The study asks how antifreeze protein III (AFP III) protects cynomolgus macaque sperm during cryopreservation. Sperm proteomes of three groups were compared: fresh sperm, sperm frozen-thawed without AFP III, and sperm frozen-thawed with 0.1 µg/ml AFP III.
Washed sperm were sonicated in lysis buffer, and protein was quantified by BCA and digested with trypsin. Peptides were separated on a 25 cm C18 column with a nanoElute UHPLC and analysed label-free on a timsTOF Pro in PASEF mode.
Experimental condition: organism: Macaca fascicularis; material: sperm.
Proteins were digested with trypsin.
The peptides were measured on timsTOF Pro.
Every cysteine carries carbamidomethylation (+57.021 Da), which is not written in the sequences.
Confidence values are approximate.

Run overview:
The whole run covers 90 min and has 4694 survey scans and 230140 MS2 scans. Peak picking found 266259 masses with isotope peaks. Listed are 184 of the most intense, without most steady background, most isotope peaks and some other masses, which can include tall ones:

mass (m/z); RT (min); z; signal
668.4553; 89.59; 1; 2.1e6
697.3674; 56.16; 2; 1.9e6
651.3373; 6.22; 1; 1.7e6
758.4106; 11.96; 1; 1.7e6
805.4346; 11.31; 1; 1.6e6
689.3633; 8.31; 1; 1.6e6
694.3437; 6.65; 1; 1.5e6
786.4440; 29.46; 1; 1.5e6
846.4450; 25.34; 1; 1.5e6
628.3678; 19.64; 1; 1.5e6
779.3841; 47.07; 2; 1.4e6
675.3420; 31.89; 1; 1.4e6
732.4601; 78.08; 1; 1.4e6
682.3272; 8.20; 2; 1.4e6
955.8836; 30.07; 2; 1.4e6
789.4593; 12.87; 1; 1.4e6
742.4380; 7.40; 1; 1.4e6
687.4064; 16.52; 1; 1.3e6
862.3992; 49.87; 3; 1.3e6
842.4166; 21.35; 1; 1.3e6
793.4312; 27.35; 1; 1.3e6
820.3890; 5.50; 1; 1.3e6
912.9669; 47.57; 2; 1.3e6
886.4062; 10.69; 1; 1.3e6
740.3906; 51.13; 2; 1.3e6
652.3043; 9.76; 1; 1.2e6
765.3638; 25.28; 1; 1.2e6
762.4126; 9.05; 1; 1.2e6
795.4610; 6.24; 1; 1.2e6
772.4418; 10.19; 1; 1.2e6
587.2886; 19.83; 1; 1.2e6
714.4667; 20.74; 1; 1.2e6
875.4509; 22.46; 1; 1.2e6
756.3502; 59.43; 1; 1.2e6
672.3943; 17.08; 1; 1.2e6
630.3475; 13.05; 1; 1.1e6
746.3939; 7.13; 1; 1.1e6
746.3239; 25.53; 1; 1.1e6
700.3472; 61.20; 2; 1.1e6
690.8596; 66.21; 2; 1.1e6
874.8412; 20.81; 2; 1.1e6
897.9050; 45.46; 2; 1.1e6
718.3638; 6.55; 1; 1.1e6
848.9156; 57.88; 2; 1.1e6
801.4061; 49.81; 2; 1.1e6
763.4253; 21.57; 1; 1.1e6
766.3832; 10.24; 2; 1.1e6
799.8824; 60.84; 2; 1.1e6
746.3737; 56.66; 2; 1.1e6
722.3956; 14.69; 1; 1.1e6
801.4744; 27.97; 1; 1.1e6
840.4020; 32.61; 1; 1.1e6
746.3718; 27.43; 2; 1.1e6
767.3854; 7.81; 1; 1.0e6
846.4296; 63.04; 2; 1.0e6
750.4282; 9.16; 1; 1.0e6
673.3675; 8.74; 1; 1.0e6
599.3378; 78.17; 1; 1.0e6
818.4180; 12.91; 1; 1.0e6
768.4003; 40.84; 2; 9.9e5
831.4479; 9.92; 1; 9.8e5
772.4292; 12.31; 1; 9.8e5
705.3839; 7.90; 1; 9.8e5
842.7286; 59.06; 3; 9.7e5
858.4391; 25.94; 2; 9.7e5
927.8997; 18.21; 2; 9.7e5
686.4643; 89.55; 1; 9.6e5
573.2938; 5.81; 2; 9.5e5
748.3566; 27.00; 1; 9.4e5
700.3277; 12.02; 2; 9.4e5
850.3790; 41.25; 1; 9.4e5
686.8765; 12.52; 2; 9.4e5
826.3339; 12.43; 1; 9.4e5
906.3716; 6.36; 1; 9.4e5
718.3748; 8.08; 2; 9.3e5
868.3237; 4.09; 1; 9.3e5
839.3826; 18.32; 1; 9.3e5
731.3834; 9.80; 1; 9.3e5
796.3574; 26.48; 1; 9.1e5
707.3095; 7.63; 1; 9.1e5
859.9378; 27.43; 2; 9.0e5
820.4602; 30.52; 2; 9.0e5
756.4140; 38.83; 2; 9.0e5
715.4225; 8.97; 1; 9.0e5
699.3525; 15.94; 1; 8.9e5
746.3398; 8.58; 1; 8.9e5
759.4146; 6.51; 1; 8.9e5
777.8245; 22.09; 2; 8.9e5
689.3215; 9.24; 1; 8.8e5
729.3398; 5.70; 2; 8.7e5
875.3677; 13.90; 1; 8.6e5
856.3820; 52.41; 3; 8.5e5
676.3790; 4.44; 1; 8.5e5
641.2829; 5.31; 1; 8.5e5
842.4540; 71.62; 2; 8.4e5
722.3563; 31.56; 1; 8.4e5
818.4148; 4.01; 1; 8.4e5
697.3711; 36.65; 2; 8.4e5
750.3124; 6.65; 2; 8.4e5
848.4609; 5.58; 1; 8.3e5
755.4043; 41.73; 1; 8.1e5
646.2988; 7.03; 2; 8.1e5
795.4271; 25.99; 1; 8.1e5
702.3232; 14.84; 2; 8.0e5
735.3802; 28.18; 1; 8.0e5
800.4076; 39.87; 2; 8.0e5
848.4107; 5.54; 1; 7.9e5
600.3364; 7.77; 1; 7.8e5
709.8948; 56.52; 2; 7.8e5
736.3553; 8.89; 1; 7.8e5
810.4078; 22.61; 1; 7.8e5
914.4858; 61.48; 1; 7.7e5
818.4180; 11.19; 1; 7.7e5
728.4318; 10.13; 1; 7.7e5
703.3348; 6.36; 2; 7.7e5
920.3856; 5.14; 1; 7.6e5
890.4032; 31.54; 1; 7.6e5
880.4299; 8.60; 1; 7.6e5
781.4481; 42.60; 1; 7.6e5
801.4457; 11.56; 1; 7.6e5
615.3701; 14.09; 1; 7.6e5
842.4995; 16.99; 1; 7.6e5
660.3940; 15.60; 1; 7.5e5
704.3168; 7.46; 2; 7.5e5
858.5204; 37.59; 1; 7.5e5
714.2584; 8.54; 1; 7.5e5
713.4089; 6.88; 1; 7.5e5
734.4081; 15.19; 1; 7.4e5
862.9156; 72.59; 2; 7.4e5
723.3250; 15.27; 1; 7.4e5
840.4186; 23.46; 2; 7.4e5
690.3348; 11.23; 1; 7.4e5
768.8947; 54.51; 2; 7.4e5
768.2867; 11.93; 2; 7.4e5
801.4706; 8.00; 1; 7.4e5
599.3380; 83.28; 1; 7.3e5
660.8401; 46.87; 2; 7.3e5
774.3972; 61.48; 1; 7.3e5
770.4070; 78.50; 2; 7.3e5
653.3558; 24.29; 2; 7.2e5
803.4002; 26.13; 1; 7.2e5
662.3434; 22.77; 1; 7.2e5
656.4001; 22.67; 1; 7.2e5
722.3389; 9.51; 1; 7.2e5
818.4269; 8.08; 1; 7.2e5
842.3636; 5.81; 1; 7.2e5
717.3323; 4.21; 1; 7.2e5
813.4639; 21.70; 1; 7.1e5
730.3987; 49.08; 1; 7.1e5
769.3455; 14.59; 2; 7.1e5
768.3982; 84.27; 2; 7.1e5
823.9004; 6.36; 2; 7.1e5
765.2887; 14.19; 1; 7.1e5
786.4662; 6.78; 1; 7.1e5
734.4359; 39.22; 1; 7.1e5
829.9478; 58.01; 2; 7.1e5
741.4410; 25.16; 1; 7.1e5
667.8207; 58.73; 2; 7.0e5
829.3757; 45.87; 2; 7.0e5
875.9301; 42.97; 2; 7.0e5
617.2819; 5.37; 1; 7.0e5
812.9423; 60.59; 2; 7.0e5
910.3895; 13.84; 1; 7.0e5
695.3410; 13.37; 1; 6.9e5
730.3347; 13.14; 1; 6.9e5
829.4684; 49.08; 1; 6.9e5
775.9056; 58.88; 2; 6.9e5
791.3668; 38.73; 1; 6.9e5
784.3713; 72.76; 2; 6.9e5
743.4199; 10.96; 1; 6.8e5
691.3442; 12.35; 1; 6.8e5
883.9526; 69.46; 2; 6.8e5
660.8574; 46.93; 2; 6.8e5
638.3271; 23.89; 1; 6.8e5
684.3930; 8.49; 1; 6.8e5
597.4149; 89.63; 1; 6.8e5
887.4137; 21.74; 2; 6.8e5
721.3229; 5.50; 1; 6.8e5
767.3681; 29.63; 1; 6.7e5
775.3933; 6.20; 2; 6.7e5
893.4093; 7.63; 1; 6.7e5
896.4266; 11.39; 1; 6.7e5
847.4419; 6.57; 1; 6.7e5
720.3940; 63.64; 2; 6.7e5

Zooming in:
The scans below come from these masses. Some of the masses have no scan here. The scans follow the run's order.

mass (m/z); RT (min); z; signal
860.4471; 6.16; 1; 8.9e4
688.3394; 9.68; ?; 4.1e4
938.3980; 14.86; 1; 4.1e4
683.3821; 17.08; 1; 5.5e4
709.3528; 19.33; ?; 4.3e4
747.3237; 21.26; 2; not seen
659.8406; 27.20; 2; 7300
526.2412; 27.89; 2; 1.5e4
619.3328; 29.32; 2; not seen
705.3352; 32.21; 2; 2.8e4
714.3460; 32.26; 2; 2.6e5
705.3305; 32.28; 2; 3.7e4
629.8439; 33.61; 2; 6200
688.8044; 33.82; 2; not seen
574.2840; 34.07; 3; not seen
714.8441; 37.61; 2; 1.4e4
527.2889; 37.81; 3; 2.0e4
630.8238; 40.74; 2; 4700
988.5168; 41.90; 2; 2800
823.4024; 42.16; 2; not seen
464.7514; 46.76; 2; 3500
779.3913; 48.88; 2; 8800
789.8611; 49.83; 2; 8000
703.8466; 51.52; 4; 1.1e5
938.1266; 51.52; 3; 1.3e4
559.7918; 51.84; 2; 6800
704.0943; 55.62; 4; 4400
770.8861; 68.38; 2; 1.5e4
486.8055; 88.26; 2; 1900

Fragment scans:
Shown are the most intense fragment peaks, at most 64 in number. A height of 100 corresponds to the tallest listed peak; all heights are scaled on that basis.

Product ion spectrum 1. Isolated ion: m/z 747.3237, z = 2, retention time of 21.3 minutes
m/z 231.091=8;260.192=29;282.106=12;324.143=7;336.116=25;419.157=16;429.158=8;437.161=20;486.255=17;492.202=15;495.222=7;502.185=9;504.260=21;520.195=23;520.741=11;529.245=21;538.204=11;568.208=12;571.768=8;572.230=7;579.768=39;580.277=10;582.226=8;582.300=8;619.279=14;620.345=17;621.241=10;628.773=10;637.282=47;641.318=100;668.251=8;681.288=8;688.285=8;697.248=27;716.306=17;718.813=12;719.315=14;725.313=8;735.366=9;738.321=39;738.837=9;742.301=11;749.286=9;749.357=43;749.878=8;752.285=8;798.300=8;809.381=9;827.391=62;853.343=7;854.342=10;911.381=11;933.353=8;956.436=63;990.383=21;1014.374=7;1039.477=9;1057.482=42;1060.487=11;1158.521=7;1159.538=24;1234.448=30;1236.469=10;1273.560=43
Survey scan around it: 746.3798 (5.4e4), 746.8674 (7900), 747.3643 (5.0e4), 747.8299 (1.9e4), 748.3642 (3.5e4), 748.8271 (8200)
Labelled peaks:
260.192: y2 +LK
504.260: y4 +ED
641.318: y5 +H
827.391: y6 +W
956.436: y7 +E
1057.482: y8 +T
529.245: y8 2+
1158.521: y9 +T
579.768: y9 2+
1273.560: y10 +D
637.282: y10 2+
718.813: y11 2+ +Y
336.116: b3 +GYD
437.161: b4 +T
538.204: b5 +T
990.383: b8 +EWH
1234.448: b10 +ED
486.255: y4-H2O
809.381: y6-H2O
1039.477: y8-H2O
628.773: y10-NH3 2+
520.195: b5-H2O
738.321: parent-H2O 2+
324.143: internal-WH
568.208: internal-WHED
582.226: internal-EWHE
719.315: y11 2+ M+1
Peptide matches:
1. GYDTTEWHEDLK (99%)

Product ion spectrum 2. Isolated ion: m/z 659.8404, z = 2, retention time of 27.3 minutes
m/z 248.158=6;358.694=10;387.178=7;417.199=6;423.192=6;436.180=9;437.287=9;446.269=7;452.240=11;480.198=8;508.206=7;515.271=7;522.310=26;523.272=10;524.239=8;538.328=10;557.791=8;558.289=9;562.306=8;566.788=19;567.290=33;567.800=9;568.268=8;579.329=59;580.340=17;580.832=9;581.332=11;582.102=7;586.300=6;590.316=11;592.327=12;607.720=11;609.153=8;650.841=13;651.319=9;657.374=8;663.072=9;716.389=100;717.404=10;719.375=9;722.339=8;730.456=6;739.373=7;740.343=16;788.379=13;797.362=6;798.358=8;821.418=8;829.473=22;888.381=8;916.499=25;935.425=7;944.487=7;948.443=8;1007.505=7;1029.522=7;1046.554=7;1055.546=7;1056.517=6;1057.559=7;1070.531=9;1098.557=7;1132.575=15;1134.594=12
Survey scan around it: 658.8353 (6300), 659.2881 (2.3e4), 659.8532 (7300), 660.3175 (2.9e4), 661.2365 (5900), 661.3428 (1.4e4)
Labelled peaks:
522.310: y4
579.329: y5 +G
716.389: y6 +H
358.694: y6 2+
829.473: y7 +I
916.499: y8 +S
523.272: y9 2+ +E
1132.575: y10 +S
566.788: y10 2+
740.343: b7
797.362: b8 +G
1007.505: b10 +PL
562.306: y5-NH3
557.791: y10-H2O 2+
558.289: y10-NH3 2+
722.339: b7-H2O
650.841: parent-H2O 2+
651.319: parent-NH3 2+
Peptide matches:
1. SVSESIHGPLHR (99%)

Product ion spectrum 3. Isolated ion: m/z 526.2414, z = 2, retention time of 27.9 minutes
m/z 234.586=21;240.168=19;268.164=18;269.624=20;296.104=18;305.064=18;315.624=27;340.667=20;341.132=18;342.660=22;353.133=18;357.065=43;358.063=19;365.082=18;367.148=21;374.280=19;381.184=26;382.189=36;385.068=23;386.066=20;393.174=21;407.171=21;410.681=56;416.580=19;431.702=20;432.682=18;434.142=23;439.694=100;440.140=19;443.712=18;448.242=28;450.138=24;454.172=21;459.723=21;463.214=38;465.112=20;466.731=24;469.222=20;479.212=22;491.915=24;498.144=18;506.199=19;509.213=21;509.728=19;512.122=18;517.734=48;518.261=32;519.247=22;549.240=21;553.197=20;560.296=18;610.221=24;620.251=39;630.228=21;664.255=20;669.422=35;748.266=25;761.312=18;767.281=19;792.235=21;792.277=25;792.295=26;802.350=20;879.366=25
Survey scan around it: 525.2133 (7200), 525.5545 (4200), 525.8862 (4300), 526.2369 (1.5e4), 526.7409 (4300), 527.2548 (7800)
Labelled peaks: none made
Peptide matches: no reliable match

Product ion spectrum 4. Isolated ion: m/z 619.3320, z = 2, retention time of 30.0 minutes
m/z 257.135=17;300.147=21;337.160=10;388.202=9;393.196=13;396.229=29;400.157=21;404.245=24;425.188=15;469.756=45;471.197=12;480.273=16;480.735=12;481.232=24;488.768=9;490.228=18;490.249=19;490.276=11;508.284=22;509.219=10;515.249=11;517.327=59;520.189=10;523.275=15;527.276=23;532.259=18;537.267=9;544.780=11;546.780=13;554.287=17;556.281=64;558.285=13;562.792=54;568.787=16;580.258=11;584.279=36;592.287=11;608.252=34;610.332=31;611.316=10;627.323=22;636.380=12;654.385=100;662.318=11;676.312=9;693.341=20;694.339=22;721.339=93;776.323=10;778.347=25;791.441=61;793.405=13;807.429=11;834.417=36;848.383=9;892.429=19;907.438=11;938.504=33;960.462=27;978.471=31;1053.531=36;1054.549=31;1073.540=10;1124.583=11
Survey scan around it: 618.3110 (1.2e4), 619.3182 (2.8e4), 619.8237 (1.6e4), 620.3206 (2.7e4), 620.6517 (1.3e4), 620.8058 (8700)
Labelled peaks:
404.245: y4
517.327: y5 +I
654.385: y6 +H
791.441: y7 +H
396.229: y7 2+
938.504: y8 +F
469.756: y8 2+
1053.531: y9 +D
527.276: y9 2+
1124.583: y10 +A
562.792: y10 2+
300.147: b3 +LAD
584.279: b5 +FH
721.339: b6 +H
834.417: b7 +I
978.471: b9 +GS
636.380: y6-H2O
554.287: y10-NH3 2+
960.462: b9-H2O
480.735: b9-H2O 2+
1073.540: b10-H2O
537.267: b10-H2O 2+
556.281: a5
693.341: a6
610.332: parent-H2O 2+
400.157: internal-DFH
471.197: internal-ADFH
Peptide matches:
1. LADFHHIGSIK (99%)

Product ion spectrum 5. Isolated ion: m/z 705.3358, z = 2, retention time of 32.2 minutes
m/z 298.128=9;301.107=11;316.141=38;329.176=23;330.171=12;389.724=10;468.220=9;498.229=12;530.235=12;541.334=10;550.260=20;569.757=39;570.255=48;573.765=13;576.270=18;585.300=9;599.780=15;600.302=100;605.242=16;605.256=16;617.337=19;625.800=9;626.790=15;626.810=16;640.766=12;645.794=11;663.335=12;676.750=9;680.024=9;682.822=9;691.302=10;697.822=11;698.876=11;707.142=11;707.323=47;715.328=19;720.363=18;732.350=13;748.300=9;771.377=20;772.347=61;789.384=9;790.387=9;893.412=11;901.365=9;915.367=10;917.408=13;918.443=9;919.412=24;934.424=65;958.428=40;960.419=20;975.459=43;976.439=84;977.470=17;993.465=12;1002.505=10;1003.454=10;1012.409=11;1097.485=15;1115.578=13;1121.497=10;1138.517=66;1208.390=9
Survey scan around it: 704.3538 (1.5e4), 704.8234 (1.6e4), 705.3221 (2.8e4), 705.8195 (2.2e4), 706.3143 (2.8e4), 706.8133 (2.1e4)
Labelled peaks: none made
Peptide matches: not identified

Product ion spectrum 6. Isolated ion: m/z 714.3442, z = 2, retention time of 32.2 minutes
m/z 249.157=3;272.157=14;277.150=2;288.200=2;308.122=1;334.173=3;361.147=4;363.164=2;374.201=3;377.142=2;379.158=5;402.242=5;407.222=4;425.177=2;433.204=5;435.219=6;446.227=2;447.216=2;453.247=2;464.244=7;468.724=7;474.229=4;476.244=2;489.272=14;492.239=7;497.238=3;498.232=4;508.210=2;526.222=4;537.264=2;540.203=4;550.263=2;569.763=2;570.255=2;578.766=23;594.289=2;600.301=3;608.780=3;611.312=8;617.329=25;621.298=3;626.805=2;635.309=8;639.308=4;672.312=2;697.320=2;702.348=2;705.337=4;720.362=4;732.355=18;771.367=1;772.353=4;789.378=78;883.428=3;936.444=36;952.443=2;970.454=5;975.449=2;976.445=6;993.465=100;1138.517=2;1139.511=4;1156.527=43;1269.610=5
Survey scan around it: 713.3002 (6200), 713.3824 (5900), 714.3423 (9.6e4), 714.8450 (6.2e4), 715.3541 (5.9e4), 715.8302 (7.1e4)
Labelled peaks:
288.200: y2 +LR
402.242: y3 +N
489.272: y4 +S
617.329: y5 +Q
732.355: y6 +D
789.378: y7 +G
936.444: y8 +F
468.724: y8 2+
993.465: y9 +G
497.238: y9 2+
1156.527: y10 +Y
578.766: y10 2+
1269.610: y11 +I
635.309: y11 2+
272.157: b3 +SAI
435.219: b4 +Y
492.239: b5 +G
639.308: b6 +F
600.301: y5-NH3
771.367: y7-H2O
772.353: y7-NH3
975.449: y9-H2O
976.445: y9-NH3
1138.517: y10-H2O
569.763: y10-H2O 2+
570.255: y10-NH3 2+
474.229: b5-H2O
621.298: b6-H2O
407.222: a4
464.244: a5
611.312: a6
705.337: parent-H2O 2+
249.157: internal-IY-CO
277.150: internal-IY
334.173: internal-IYG
377.142: internal-GFGD
425.177: internal-YGFG
Peptide matches:
1. SAIYGFGDQSNLR (99%)

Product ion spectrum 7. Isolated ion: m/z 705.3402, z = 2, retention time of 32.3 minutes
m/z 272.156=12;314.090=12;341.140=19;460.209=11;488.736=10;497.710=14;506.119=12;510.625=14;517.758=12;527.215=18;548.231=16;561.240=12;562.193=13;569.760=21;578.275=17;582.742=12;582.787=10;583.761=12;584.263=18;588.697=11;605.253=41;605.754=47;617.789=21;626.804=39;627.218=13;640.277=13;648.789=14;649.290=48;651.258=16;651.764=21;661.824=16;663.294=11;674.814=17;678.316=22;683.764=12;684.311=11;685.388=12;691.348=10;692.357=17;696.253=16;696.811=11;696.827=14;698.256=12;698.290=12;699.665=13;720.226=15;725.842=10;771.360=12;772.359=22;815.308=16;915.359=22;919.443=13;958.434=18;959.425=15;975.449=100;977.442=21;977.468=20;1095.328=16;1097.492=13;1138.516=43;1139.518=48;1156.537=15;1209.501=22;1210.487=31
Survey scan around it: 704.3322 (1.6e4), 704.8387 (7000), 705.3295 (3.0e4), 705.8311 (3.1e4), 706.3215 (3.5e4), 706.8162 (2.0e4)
Labelled peaks:
771.360: y7
975.449: y9 +GF
1138.516: y10 +Y
569.760: y10 2+
661.824: y12 2+ +AI
272.156: b3 +SAI
958.434: y9-NH3
561.240: y10-NH3 2+
617.789: y11-NH3 2+
678.316: b7-H2O
696.827: parent-NH3 2+
1139.518: y10 M+1
Peptide matches:
1. SAIYGFGDQS[Dehydrated]NLR (20%)
2. SAIYGFGD[Dehydrated]QSNLR (15%)
3. another sequence or form (65%)
The peaks do not settle the modification site.

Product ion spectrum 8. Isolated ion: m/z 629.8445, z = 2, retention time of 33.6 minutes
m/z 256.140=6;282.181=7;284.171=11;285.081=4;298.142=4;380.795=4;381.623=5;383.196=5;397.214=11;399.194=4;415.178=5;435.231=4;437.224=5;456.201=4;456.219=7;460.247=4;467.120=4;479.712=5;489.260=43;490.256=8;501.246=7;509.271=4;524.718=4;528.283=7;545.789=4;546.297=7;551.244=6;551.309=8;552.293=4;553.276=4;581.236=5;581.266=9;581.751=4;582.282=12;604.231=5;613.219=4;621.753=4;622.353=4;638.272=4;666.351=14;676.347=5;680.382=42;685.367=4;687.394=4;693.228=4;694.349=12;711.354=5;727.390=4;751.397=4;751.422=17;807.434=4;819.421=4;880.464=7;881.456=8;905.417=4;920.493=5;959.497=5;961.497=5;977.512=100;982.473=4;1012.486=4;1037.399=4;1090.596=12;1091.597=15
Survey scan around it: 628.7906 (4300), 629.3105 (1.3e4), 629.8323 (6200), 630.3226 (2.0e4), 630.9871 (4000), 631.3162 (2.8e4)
Labelled peaks:
284.171: y2 +HK
680.382: y5 +PWI
751.422: y6 +A
880.464: y7 +E
977.512: y8 +P
489.260: y8 2+
1090.596: y9 +L
282.181: b3 +APL
959.497: y8-H2O
490.256: b5-H2O
437.224: internal-WIH
581.266: internal-PEAPW
694.349: internal-PEAPWI
1091.597: y9 M+1
Peptide matches:
1. APLPEAPWIHK (99%)

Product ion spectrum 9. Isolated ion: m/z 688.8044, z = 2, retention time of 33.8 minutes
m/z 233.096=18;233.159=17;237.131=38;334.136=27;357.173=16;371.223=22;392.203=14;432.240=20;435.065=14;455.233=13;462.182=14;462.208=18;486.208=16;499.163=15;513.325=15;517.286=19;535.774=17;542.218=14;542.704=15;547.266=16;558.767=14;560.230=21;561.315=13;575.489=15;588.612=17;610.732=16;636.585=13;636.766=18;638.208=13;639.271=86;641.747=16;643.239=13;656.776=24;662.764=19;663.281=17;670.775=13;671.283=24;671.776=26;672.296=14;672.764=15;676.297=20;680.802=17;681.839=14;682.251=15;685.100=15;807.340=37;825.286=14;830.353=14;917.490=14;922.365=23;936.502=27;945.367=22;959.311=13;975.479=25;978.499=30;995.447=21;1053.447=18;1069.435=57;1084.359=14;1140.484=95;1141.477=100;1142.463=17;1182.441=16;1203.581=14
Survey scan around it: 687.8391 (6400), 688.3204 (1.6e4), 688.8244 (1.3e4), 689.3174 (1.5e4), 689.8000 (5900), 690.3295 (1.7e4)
Labelled peaks:
432.240: y4
547.266: y5 +D
676.297: y6 +E
807.340: y7 +M
922.365: y8 +D
1069.435: y9 +F
1140.484: y10 +A
639.271: y11 2+ +H
237.131: b2 +VH
455.233: b4 +AF
830.353: b7 +DME
945.367: b8 +D
334.136: internal-AFD
Peptide matches:
1. VHAFDMEDLGDK (99%)

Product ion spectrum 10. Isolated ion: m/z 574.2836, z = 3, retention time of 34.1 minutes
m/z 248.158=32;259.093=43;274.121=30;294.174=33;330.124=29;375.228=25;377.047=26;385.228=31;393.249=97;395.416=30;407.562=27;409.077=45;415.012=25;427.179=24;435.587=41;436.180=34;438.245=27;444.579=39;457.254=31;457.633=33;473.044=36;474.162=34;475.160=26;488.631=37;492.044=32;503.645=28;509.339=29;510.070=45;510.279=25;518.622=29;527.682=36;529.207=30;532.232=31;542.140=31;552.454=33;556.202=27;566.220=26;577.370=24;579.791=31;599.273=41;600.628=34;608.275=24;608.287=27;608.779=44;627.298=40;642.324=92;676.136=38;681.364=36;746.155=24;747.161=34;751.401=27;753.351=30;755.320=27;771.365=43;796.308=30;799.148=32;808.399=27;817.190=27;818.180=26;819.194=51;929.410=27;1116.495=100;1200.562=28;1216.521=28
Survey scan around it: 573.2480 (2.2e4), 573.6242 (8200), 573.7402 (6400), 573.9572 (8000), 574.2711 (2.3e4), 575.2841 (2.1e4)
Labelled peaks:
248.158: y2 +TK
642.324: y5 +WAH
771.365: y6 +E
1116.495: y9 +SEE
608.287: y10 2+ +V
438.245: y4-H2O
753.351: y6-H2O
599.273: y10-H2O 2+
Peptide matches:
1. ALQ[Ammonia-loss]PIVSEEEWAHTK (35%)
2. another sequence or form (65%)

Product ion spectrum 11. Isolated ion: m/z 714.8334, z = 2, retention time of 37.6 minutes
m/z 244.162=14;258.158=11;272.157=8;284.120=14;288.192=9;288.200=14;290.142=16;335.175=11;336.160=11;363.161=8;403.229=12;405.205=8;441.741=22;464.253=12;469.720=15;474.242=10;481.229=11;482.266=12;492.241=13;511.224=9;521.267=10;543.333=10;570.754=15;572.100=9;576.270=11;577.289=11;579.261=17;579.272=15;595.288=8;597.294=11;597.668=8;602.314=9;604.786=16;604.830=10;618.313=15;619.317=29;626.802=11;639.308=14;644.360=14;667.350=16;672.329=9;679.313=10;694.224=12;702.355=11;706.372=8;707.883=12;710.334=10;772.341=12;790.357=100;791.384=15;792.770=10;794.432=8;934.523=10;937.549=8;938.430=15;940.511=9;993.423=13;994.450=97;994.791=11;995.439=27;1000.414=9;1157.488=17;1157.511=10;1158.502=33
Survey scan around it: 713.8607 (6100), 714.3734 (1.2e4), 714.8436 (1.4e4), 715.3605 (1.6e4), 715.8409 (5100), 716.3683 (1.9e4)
Against scan 6, the neutral mass is about 0.98 Da heavier. Shared peaks include scan 6's b3, b5, b6 and y2. Shifted by that mass: scan 6's y3 to 403.229, y5 to 618.313, y7 to 790.357, y9 to 994.450, y10 to 1157.511.
Labelled peaks:
288.200: y2 +LR
403.229: y3 +N[Deamidated]
618.313: y5 +QS
790.357: y7 +GD
994.450: y9 +GF
1157.511: y10 +Y
579.261: y10 2+
272.157: b3 +SAI
492.241: b5 +YG
639.308: b6 +F
626.802: y11-H2O 2+
244.162: a3
Peptide matches:
1. SAIYGFGDQSN[Deamidated]LR (98%)

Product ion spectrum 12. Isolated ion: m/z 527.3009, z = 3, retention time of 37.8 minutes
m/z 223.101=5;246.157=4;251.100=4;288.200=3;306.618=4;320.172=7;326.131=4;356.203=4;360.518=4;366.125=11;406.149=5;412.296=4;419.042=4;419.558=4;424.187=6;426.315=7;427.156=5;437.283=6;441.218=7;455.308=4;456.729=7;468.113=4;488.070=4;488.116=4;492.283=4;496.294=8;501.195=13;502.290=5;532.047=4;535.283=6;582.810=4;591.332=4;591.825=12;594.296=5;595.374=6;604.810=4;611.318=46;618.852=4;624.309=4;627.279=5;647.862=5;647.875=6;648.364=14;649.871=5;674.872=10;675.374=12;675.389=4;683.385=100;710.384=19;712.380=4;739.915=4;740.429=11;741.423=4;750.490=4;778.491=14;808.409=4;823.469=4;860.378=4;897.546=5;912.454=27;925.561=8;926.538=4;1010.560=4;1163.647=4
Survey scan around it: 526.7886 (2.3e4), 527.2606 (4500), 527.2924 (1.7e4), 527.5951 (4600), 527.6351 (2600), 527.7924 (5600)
Labelled peaks:
441.218: y3 +HER
912.454: y7
456.729: y7 2+
591.332: y9 2+ +LR
647.875: y10 2+ +L
683.385: y11 2+ +A
739.915: y12 2+ +L
424.187: y3-NH3
1163.647: y9-H2O
582.810: y9-NH3 2+
674.872: y11-NH3 2+
675.374: y11-NH3 2+ M+1
Peptide matches:
1. TLALLRPNLFHER (90%)

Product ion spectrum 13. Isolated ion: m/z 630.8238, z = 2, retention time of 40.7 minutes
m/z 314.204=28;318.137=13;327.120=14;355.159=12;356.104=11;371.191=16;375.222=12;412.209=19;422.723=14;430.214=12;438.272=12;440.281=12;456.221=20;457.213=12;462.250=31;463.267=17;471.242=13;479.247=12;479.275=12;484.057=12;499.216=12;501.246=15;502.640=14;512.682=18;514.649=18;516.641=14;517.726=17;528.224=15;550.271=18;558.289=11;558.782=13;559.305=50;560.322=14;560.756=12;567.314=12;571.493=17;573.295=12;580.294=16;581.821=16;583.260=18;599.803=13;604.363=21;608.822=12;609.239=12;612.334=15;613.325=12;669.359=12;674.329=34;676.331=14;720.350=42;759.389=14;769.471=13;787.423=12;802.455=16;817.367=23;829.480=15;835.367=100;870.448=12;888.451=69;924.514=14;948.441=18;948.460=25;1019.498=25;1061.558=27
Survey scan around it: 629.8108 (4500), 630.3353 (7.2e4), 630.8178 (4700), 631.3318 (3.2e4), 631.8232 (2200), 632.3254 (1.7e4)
Labelled peaks:
375.222: y3 +LDK
462.250: y4 +S
559.305: y5 +P
674.329: y6 +D
787.423: y7 +I
888.451: y8 +T
1019.498: y9 +M
870.448: y8-H2O
501.246: y9-H2O 2+
558.289: y10-NH3 2+
456.221: b5-H2O
Peptide matches:
1. GALMTIDPSLDK (99%)

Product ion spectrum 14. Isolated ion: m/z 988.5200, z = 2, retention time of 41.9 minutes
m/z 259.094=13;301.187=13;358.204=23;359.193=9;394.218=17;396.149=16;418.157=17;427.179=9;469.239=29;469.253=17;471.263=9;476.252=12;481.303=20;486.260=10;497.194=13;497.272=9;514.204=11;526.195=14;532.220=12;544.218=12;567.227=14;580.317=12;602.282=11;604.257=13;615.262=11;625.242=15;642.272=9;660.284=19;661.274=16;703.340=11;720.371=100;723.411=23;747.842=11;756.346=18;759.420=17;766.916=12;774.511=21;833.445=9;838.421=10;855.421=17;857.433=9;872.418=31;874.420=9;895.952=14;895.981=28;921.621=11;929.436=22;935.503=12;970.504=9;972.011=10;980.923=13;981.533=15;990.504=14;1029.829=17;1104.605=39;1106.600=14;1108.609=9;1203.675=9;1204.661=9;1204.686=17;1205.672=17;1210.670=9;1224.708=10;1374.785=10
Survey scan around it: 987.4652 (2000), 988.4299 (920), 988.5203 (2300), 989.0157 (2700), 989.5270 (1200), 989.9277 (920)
Labelled peaks:
358.204: y4
486.260: y5 +Q
720.371: y7 +PH
833.445: y8 +L
1104.605: y11 +GLT
1203.675: y12 +V
532.220: b5
660.284: b7 +AG
872.418: b9 +LV
929.436: b10 +G
469.239: y5-NH3
703.340: y7-NH3
427.179: b4-H2O
514.204: b5-H2O
642.272: b7-H2O
Peptide matches:
1. SVEESAGLVGLTLPHQPGGK (90%)

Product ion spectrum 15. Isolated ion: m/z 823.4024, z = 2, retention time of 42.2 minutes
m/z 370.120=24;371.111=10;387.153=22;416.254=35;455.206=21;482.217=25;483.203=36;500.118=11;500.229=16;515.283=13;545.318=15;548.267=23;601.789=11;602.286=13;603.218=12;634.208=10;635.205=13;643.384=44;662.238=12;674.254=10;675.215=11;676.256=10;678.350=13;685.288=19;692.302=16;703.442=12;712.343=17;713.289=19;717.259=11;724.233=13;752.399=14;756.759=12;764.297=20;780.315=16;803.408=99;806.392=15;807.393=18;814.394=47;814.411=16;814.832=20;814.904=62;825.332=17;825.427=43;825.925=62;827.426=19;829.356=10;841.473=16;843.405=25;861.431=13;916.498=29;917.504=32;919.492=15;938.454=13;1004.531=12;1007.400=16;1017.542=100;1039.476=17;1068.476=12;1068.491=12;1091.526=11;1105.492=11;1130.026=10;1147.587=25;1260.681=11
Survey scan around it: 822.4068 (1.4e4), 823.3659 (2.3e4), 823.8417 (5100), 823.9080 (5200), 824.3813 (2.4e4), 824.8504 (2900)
Labelled peaks:
416.254: y3 +LQR
643.384: y5 +VQ
803.408: y6 +C
916.498: y7 +L
1017.542: y8 +T
387.153: b3 +QEE
500.229: b4 +L
843.405: b7 +ETL
370.120: b3-NH3
482.217: b4-H2O
483.203: b4-NH3
713.289: b6-NH3
814.411: parent-H2O 2+
814.904: parent-NH3 2+
917.504: y7 M+1
Peptide matches:
1. QEELETLCVQLQR (99%)

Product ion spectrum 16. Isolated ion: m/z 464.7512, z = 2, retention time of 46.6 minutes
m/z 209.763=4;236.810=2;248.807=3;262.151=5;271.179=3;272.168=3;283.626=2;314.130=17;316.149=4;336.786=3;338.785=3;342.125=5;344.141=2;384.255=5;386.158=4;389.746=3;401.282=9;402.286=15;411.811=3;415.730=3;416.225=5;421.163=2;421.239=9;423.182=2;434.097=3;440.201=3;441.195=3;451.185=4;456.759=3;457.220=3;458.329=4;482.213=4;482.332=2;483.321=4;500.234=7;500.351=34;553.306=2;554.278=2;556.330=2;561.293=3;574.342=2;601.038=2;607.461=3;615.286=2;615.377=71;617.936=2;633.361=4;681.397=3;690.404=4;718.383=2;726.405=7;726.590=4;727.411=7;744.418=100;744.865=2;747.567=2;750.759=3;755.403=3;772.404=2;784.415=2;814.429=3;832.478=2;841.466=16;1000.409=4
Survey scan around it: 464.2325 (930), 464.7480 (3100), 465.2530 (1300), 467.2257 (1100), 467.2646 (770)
Labelled peaks: none made
Peptide matches: unassigned

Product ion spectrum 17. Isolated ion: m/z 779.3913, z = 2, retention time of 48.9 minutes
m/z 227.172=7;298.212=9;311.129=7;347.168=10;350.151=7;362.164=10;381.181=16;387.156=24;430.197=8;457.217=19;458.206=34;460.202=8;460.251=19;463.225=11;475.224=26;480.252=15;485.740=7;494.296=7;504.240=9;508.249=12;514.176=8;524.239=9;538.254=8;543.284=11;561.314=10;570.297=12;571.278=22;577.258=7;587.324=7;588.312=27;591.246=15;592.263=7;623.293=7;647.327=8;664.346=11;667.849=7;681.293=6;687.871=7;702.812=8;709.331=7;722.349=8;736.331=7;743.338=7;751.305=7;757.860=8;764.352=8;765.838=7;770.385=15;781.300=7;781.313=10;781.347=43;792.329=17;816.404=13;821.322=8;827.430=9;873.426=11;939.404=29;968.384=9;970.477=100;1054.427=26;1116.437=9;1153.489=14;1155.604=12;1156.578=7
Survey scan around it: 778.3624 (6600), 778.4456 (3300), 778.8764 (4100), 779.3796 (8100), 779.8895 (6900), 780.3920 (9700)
Labelled peaks:
816.404: y7
873.426: y8 +G
970.477: y9 +P
485.740: y9 2+
475.224: b4
588.312: b5 +L
387.156: b3-NH3
457.217: b4-H2O
458.206: b4-NH3
570.297: b5-H2O
571.278: b5-NH3
770.385: parent-H2O 2+
347.168: internal-FQA
460.251: internal-FQAL
Peptide matches:
1. QFQALPGPPALMCK (90%)

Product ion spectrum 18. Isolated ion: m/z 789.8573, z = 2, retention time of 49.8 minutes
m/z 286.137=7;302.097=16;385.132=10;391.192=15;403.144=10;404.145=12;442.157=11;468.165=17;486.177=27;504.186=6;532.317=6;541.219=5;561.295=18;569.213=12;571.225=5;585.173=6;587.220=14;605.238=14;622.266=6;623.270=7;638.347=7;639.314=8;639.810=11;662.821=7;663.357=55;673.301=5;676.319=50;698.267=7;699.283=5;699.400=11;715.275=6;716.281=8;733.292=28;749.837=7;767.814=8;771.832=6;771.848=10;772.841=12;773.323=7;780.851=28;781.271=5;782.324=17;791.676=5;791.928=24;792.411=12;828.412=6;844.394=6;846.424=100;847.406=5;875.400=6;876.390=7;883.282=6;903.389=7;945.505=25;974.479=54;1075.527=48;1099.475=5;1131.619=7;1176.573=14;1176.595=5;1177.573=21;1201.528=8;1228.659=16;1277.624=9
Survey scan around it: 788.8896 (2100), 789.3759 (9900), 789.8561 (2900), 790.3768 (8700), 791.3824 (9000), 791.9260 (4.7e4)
Labelled peaks: none made
Peptide matches: none found

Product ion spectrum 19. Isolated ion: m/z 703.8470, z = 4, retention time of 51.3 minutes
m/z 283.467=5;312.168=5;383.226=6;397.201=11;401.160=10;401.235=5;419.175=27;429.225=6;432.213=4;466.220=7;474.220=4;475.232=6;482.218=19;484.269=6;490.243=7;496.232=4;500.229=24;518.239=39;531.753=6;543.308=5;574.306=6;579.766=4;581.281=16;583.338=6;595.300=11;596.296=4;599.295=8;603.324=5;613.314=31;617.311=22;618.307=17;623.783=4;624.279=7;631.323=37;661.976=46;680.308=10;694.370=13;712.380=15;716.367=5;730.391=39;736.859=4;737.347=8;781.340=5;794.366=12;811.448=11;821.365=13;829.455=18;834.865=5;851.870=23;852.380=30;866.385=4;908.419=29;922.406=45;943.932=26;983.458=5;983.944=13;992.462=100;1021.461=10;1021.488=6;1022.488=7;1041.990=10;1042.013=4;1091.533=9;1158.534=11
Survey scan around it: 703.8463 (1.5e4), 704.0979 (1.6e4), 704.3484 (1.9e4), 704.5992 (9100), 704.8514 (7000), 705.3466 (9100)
Labelled peaks:
475.232: y3 +YHR
574.306: y4 +V
821.365: y6 +CS
922.406: y7 +T
1021.488: y8 +V
1158.534: y9 +H
579.766: y9 2+
680.308: y11 2+ +NS
736.859: y12 2+ +L
794.366: y13 2+ +D
851.870: y14 2+ +D
908.419: y15 2+ +L
943.932: y16 2+ +A
992.462: y17 2+ +P
661.976: y17 3+
1042.013: y18 2+ +V
1091.533: y19 2+ +V
401.235: b4
631.323: b6 +TE
730.391: b7 +V
829.455: b8 +V
983.458: y17-H2O 2+
983.944: y17-NH3 2+
383.226: b4-H2O
484.269: b5-H2O
613.314: b6-H2O
712.380: b7-H2O
811.448: b8-H2O
603.324: a6
397.201: internal-PALD
419.175: internal-STTE
1022.488: y8 M+1
Peptide matches:
1. IVSTTEVVPALDDLNSHVTCSVYHR (99%)

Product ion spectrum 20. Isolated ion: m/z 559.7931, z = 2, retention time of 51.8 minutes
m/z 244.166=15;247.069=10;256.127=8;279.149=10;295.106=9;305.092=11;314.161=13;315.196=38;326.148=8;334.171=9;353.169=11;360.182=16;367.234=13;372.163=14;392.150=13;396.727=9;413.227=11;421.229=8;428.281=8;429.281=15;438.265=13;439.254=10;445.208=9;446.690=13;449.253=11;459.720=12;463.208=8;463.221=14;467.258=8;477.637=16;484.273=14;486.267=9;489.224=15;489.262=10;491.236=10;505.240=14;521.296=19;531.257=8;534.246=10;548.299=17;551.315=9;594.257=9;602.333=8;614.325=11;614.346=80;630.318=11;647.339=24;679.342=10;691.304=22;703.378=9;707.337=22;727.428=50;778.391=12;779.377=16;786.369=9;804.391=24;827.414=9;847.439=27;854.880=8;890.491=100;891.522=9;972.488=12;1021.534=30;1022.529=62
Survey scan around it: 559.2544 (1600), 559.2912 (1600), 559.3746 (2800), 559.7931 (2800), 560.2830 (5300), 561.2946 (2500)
Labelled peaks:
244.166: y2 +PK
315.196: y3 +A
428.281: y4 +L
614.346: y6 +GE
727.428: y7 +L
890.491: y8 +Y
1021.534: y9 +M
505.240: b4
691.304: b6 +GE
804.391: b7 +L
972.488: b9 +AP
786.369: b7-H2O
334.171: internal-YLG
Peptide matches:
1. PMYLGELAPK (99%)

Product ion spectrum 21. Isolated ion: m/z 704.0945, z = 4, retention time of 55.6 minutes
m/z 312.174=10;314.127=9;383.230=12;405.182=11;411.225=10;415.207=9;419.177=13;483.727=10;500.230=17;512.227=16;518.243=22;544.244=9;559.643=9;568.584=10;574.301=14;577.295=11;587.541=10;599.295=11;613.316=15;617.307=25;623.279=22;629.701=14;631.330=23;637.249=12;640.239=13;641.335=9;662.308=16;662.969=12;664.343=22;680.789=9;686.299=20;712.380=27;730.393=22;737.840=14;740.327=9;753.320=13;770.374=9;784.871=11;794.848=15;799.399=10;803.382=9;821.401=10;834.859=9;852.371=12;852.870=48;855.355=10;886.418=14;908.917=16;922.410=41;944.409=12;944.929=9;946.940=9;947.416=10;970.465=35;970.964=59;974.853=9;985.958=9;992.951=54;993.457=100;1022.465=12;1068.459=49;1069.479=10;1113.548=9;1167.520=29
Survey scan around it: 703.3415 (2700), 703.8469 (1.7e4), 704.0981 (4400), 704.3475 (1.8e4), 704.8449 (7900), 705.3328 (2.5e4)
Relative to scan 19, the neutral mass is about 0.99 Da heavier. Recurring here: scan 19's b6, b7, y4 and y7. Shifted by that mass, divided by the ion's charge: that scan's y11 2+ to 680.789, y13 2+ to 794.848, y14 2+ to 852.371, y15 2+ to 908.917, y17 2+ to 992.951.
Labelled peaks:
312.174: y2 +HR
574.301: y4 +VY
922.410: y7 +TCS
623.279: y10 2+ +SHV
680.789: y11 2+ +N[Deamidated]
794.848: y13 2+ +DL
852.371: y14 2+ +D
568.584: y14 3+
908.917: y15 2+ +L
992.951: y17 2+ +PA
662.308: y17 3+
631.330: b6
730.393: b7 +V
383.230: b4-H2O
613.316: b6-H2O
712.380: b7-H2O
419.177: internal-STTE
993.457: y17 2+ M+1
Peptide matches:
1. IVSTTEVVPALDDLN[Deamidated]SHVTCSVYHR (80%)
2. another sequence or form (20%)

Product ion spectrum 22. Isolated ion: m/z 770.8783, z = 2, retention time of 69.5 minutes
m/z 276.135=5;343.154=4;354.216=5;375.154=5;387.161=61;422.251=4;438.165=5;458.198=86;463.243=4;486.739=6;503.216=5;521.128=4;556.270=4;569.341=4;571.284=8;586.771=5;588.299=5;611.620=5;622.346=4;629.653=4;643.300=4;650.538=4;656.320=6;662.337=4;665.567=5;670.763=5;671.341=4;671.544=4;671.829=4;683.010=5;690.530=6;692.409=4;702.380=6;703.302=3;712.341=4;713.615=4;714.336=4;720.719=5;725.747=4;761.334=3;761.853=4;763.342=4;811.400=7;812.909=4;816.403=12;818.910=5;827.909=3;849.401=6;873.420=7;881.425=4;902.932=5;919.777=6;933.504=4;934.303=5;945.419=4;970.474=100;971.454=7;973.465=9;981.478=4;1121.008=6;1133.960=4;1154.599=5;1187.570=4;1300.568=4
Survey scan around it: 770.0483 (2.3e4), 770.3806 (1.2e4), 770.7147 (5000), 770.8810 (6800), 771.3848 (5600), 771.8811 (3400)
Compared with scan 17, this peptide measures about 17.03 Da lighter. The peaks in common include scan 17's y7, y8 and y9. Shifted by that mass: scan 17's b4 to 458.198, b5 to 571.284.
Labelled peaks:
816.403: y7
873.420: y8 +G
970.474: y9 +P
1154.599: y11 +AL
387.161: b3 +[Gln->pyro-Glu]-QFQ
458.198: b4 +A
571.284: b5 +L
973.465: b10-NH3
Peptide matches:
1. [Gln->pyro-Glu]-QFQALPGPPALMCK (90%)

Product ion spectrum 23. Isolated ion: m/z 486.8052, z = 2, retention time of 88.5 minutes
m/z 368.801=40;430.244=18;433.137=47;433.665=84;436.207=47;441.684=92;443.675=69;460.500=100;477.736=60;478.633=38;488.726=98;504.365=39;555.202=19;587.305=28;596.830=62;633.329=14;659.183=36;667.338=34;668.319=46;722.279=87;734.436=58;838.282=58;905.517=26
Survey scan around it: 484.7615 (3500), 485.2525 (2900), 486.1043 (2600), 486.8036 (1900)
Labelled peaks:
430.244: b4
Peptide matches:
1. MKIGIVRR (50%)
2. another sequence or form (50%)

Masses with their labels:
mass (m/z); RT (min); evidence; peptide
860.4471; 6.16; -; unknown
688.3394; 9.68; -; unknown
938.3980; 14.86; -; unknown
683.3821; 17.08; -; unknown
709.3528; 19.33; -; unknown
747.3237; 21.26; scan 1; GYDTTEWHEDLK
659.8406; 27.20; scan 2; SVSESIHGPLHR
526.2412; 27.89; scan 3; unknown
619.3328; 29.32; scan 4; LADFHHIGSIK
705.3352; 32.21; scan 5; unknown
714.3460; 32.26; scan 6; SAIYGFGDQSNLR
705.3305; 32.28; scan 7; SAIYGFGDQS[Dehydrated]NLR (only a guess)
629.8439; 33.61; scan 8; APLPEAPWIHK
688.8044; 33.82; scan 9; VHAFDMEDLGDK
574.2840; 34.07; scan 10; ALQ[Ammonia-loss]PIVSEEEWAHTK (only a guess)
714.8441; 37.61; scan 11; SAIYGFGDQSN[Deamidated]LR
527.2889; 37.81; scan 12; TLALLRPNLFHER
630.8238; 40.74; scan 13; GALMTIDPSLDK
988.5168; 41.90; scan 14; SVEESAGLVGLTLPHQPGGK
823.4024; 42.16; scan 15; QEELETLCVQLQR
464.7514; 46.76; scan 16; unknown
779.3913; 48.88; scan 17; QFQALPGPPALMCK
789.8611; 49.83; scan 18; unknown
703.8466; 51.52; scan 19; IVSTTEVVPALDDLNSHVTCSVYHR
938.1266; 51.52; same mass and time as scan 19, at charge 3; IVSTTEVVPALDDLNSHVTCSVYHR
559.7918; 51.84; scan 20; PMYLGELAPK
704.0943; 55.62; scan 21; IVSTTEVVPALDDLN[Deamidated]SHVTCSVYHR (uncertain)
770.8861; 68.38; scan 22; [Gln->pyro-Glu]-QFQALPGPPALMCK
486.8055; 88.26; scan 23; MKIGIVRR (only a guess)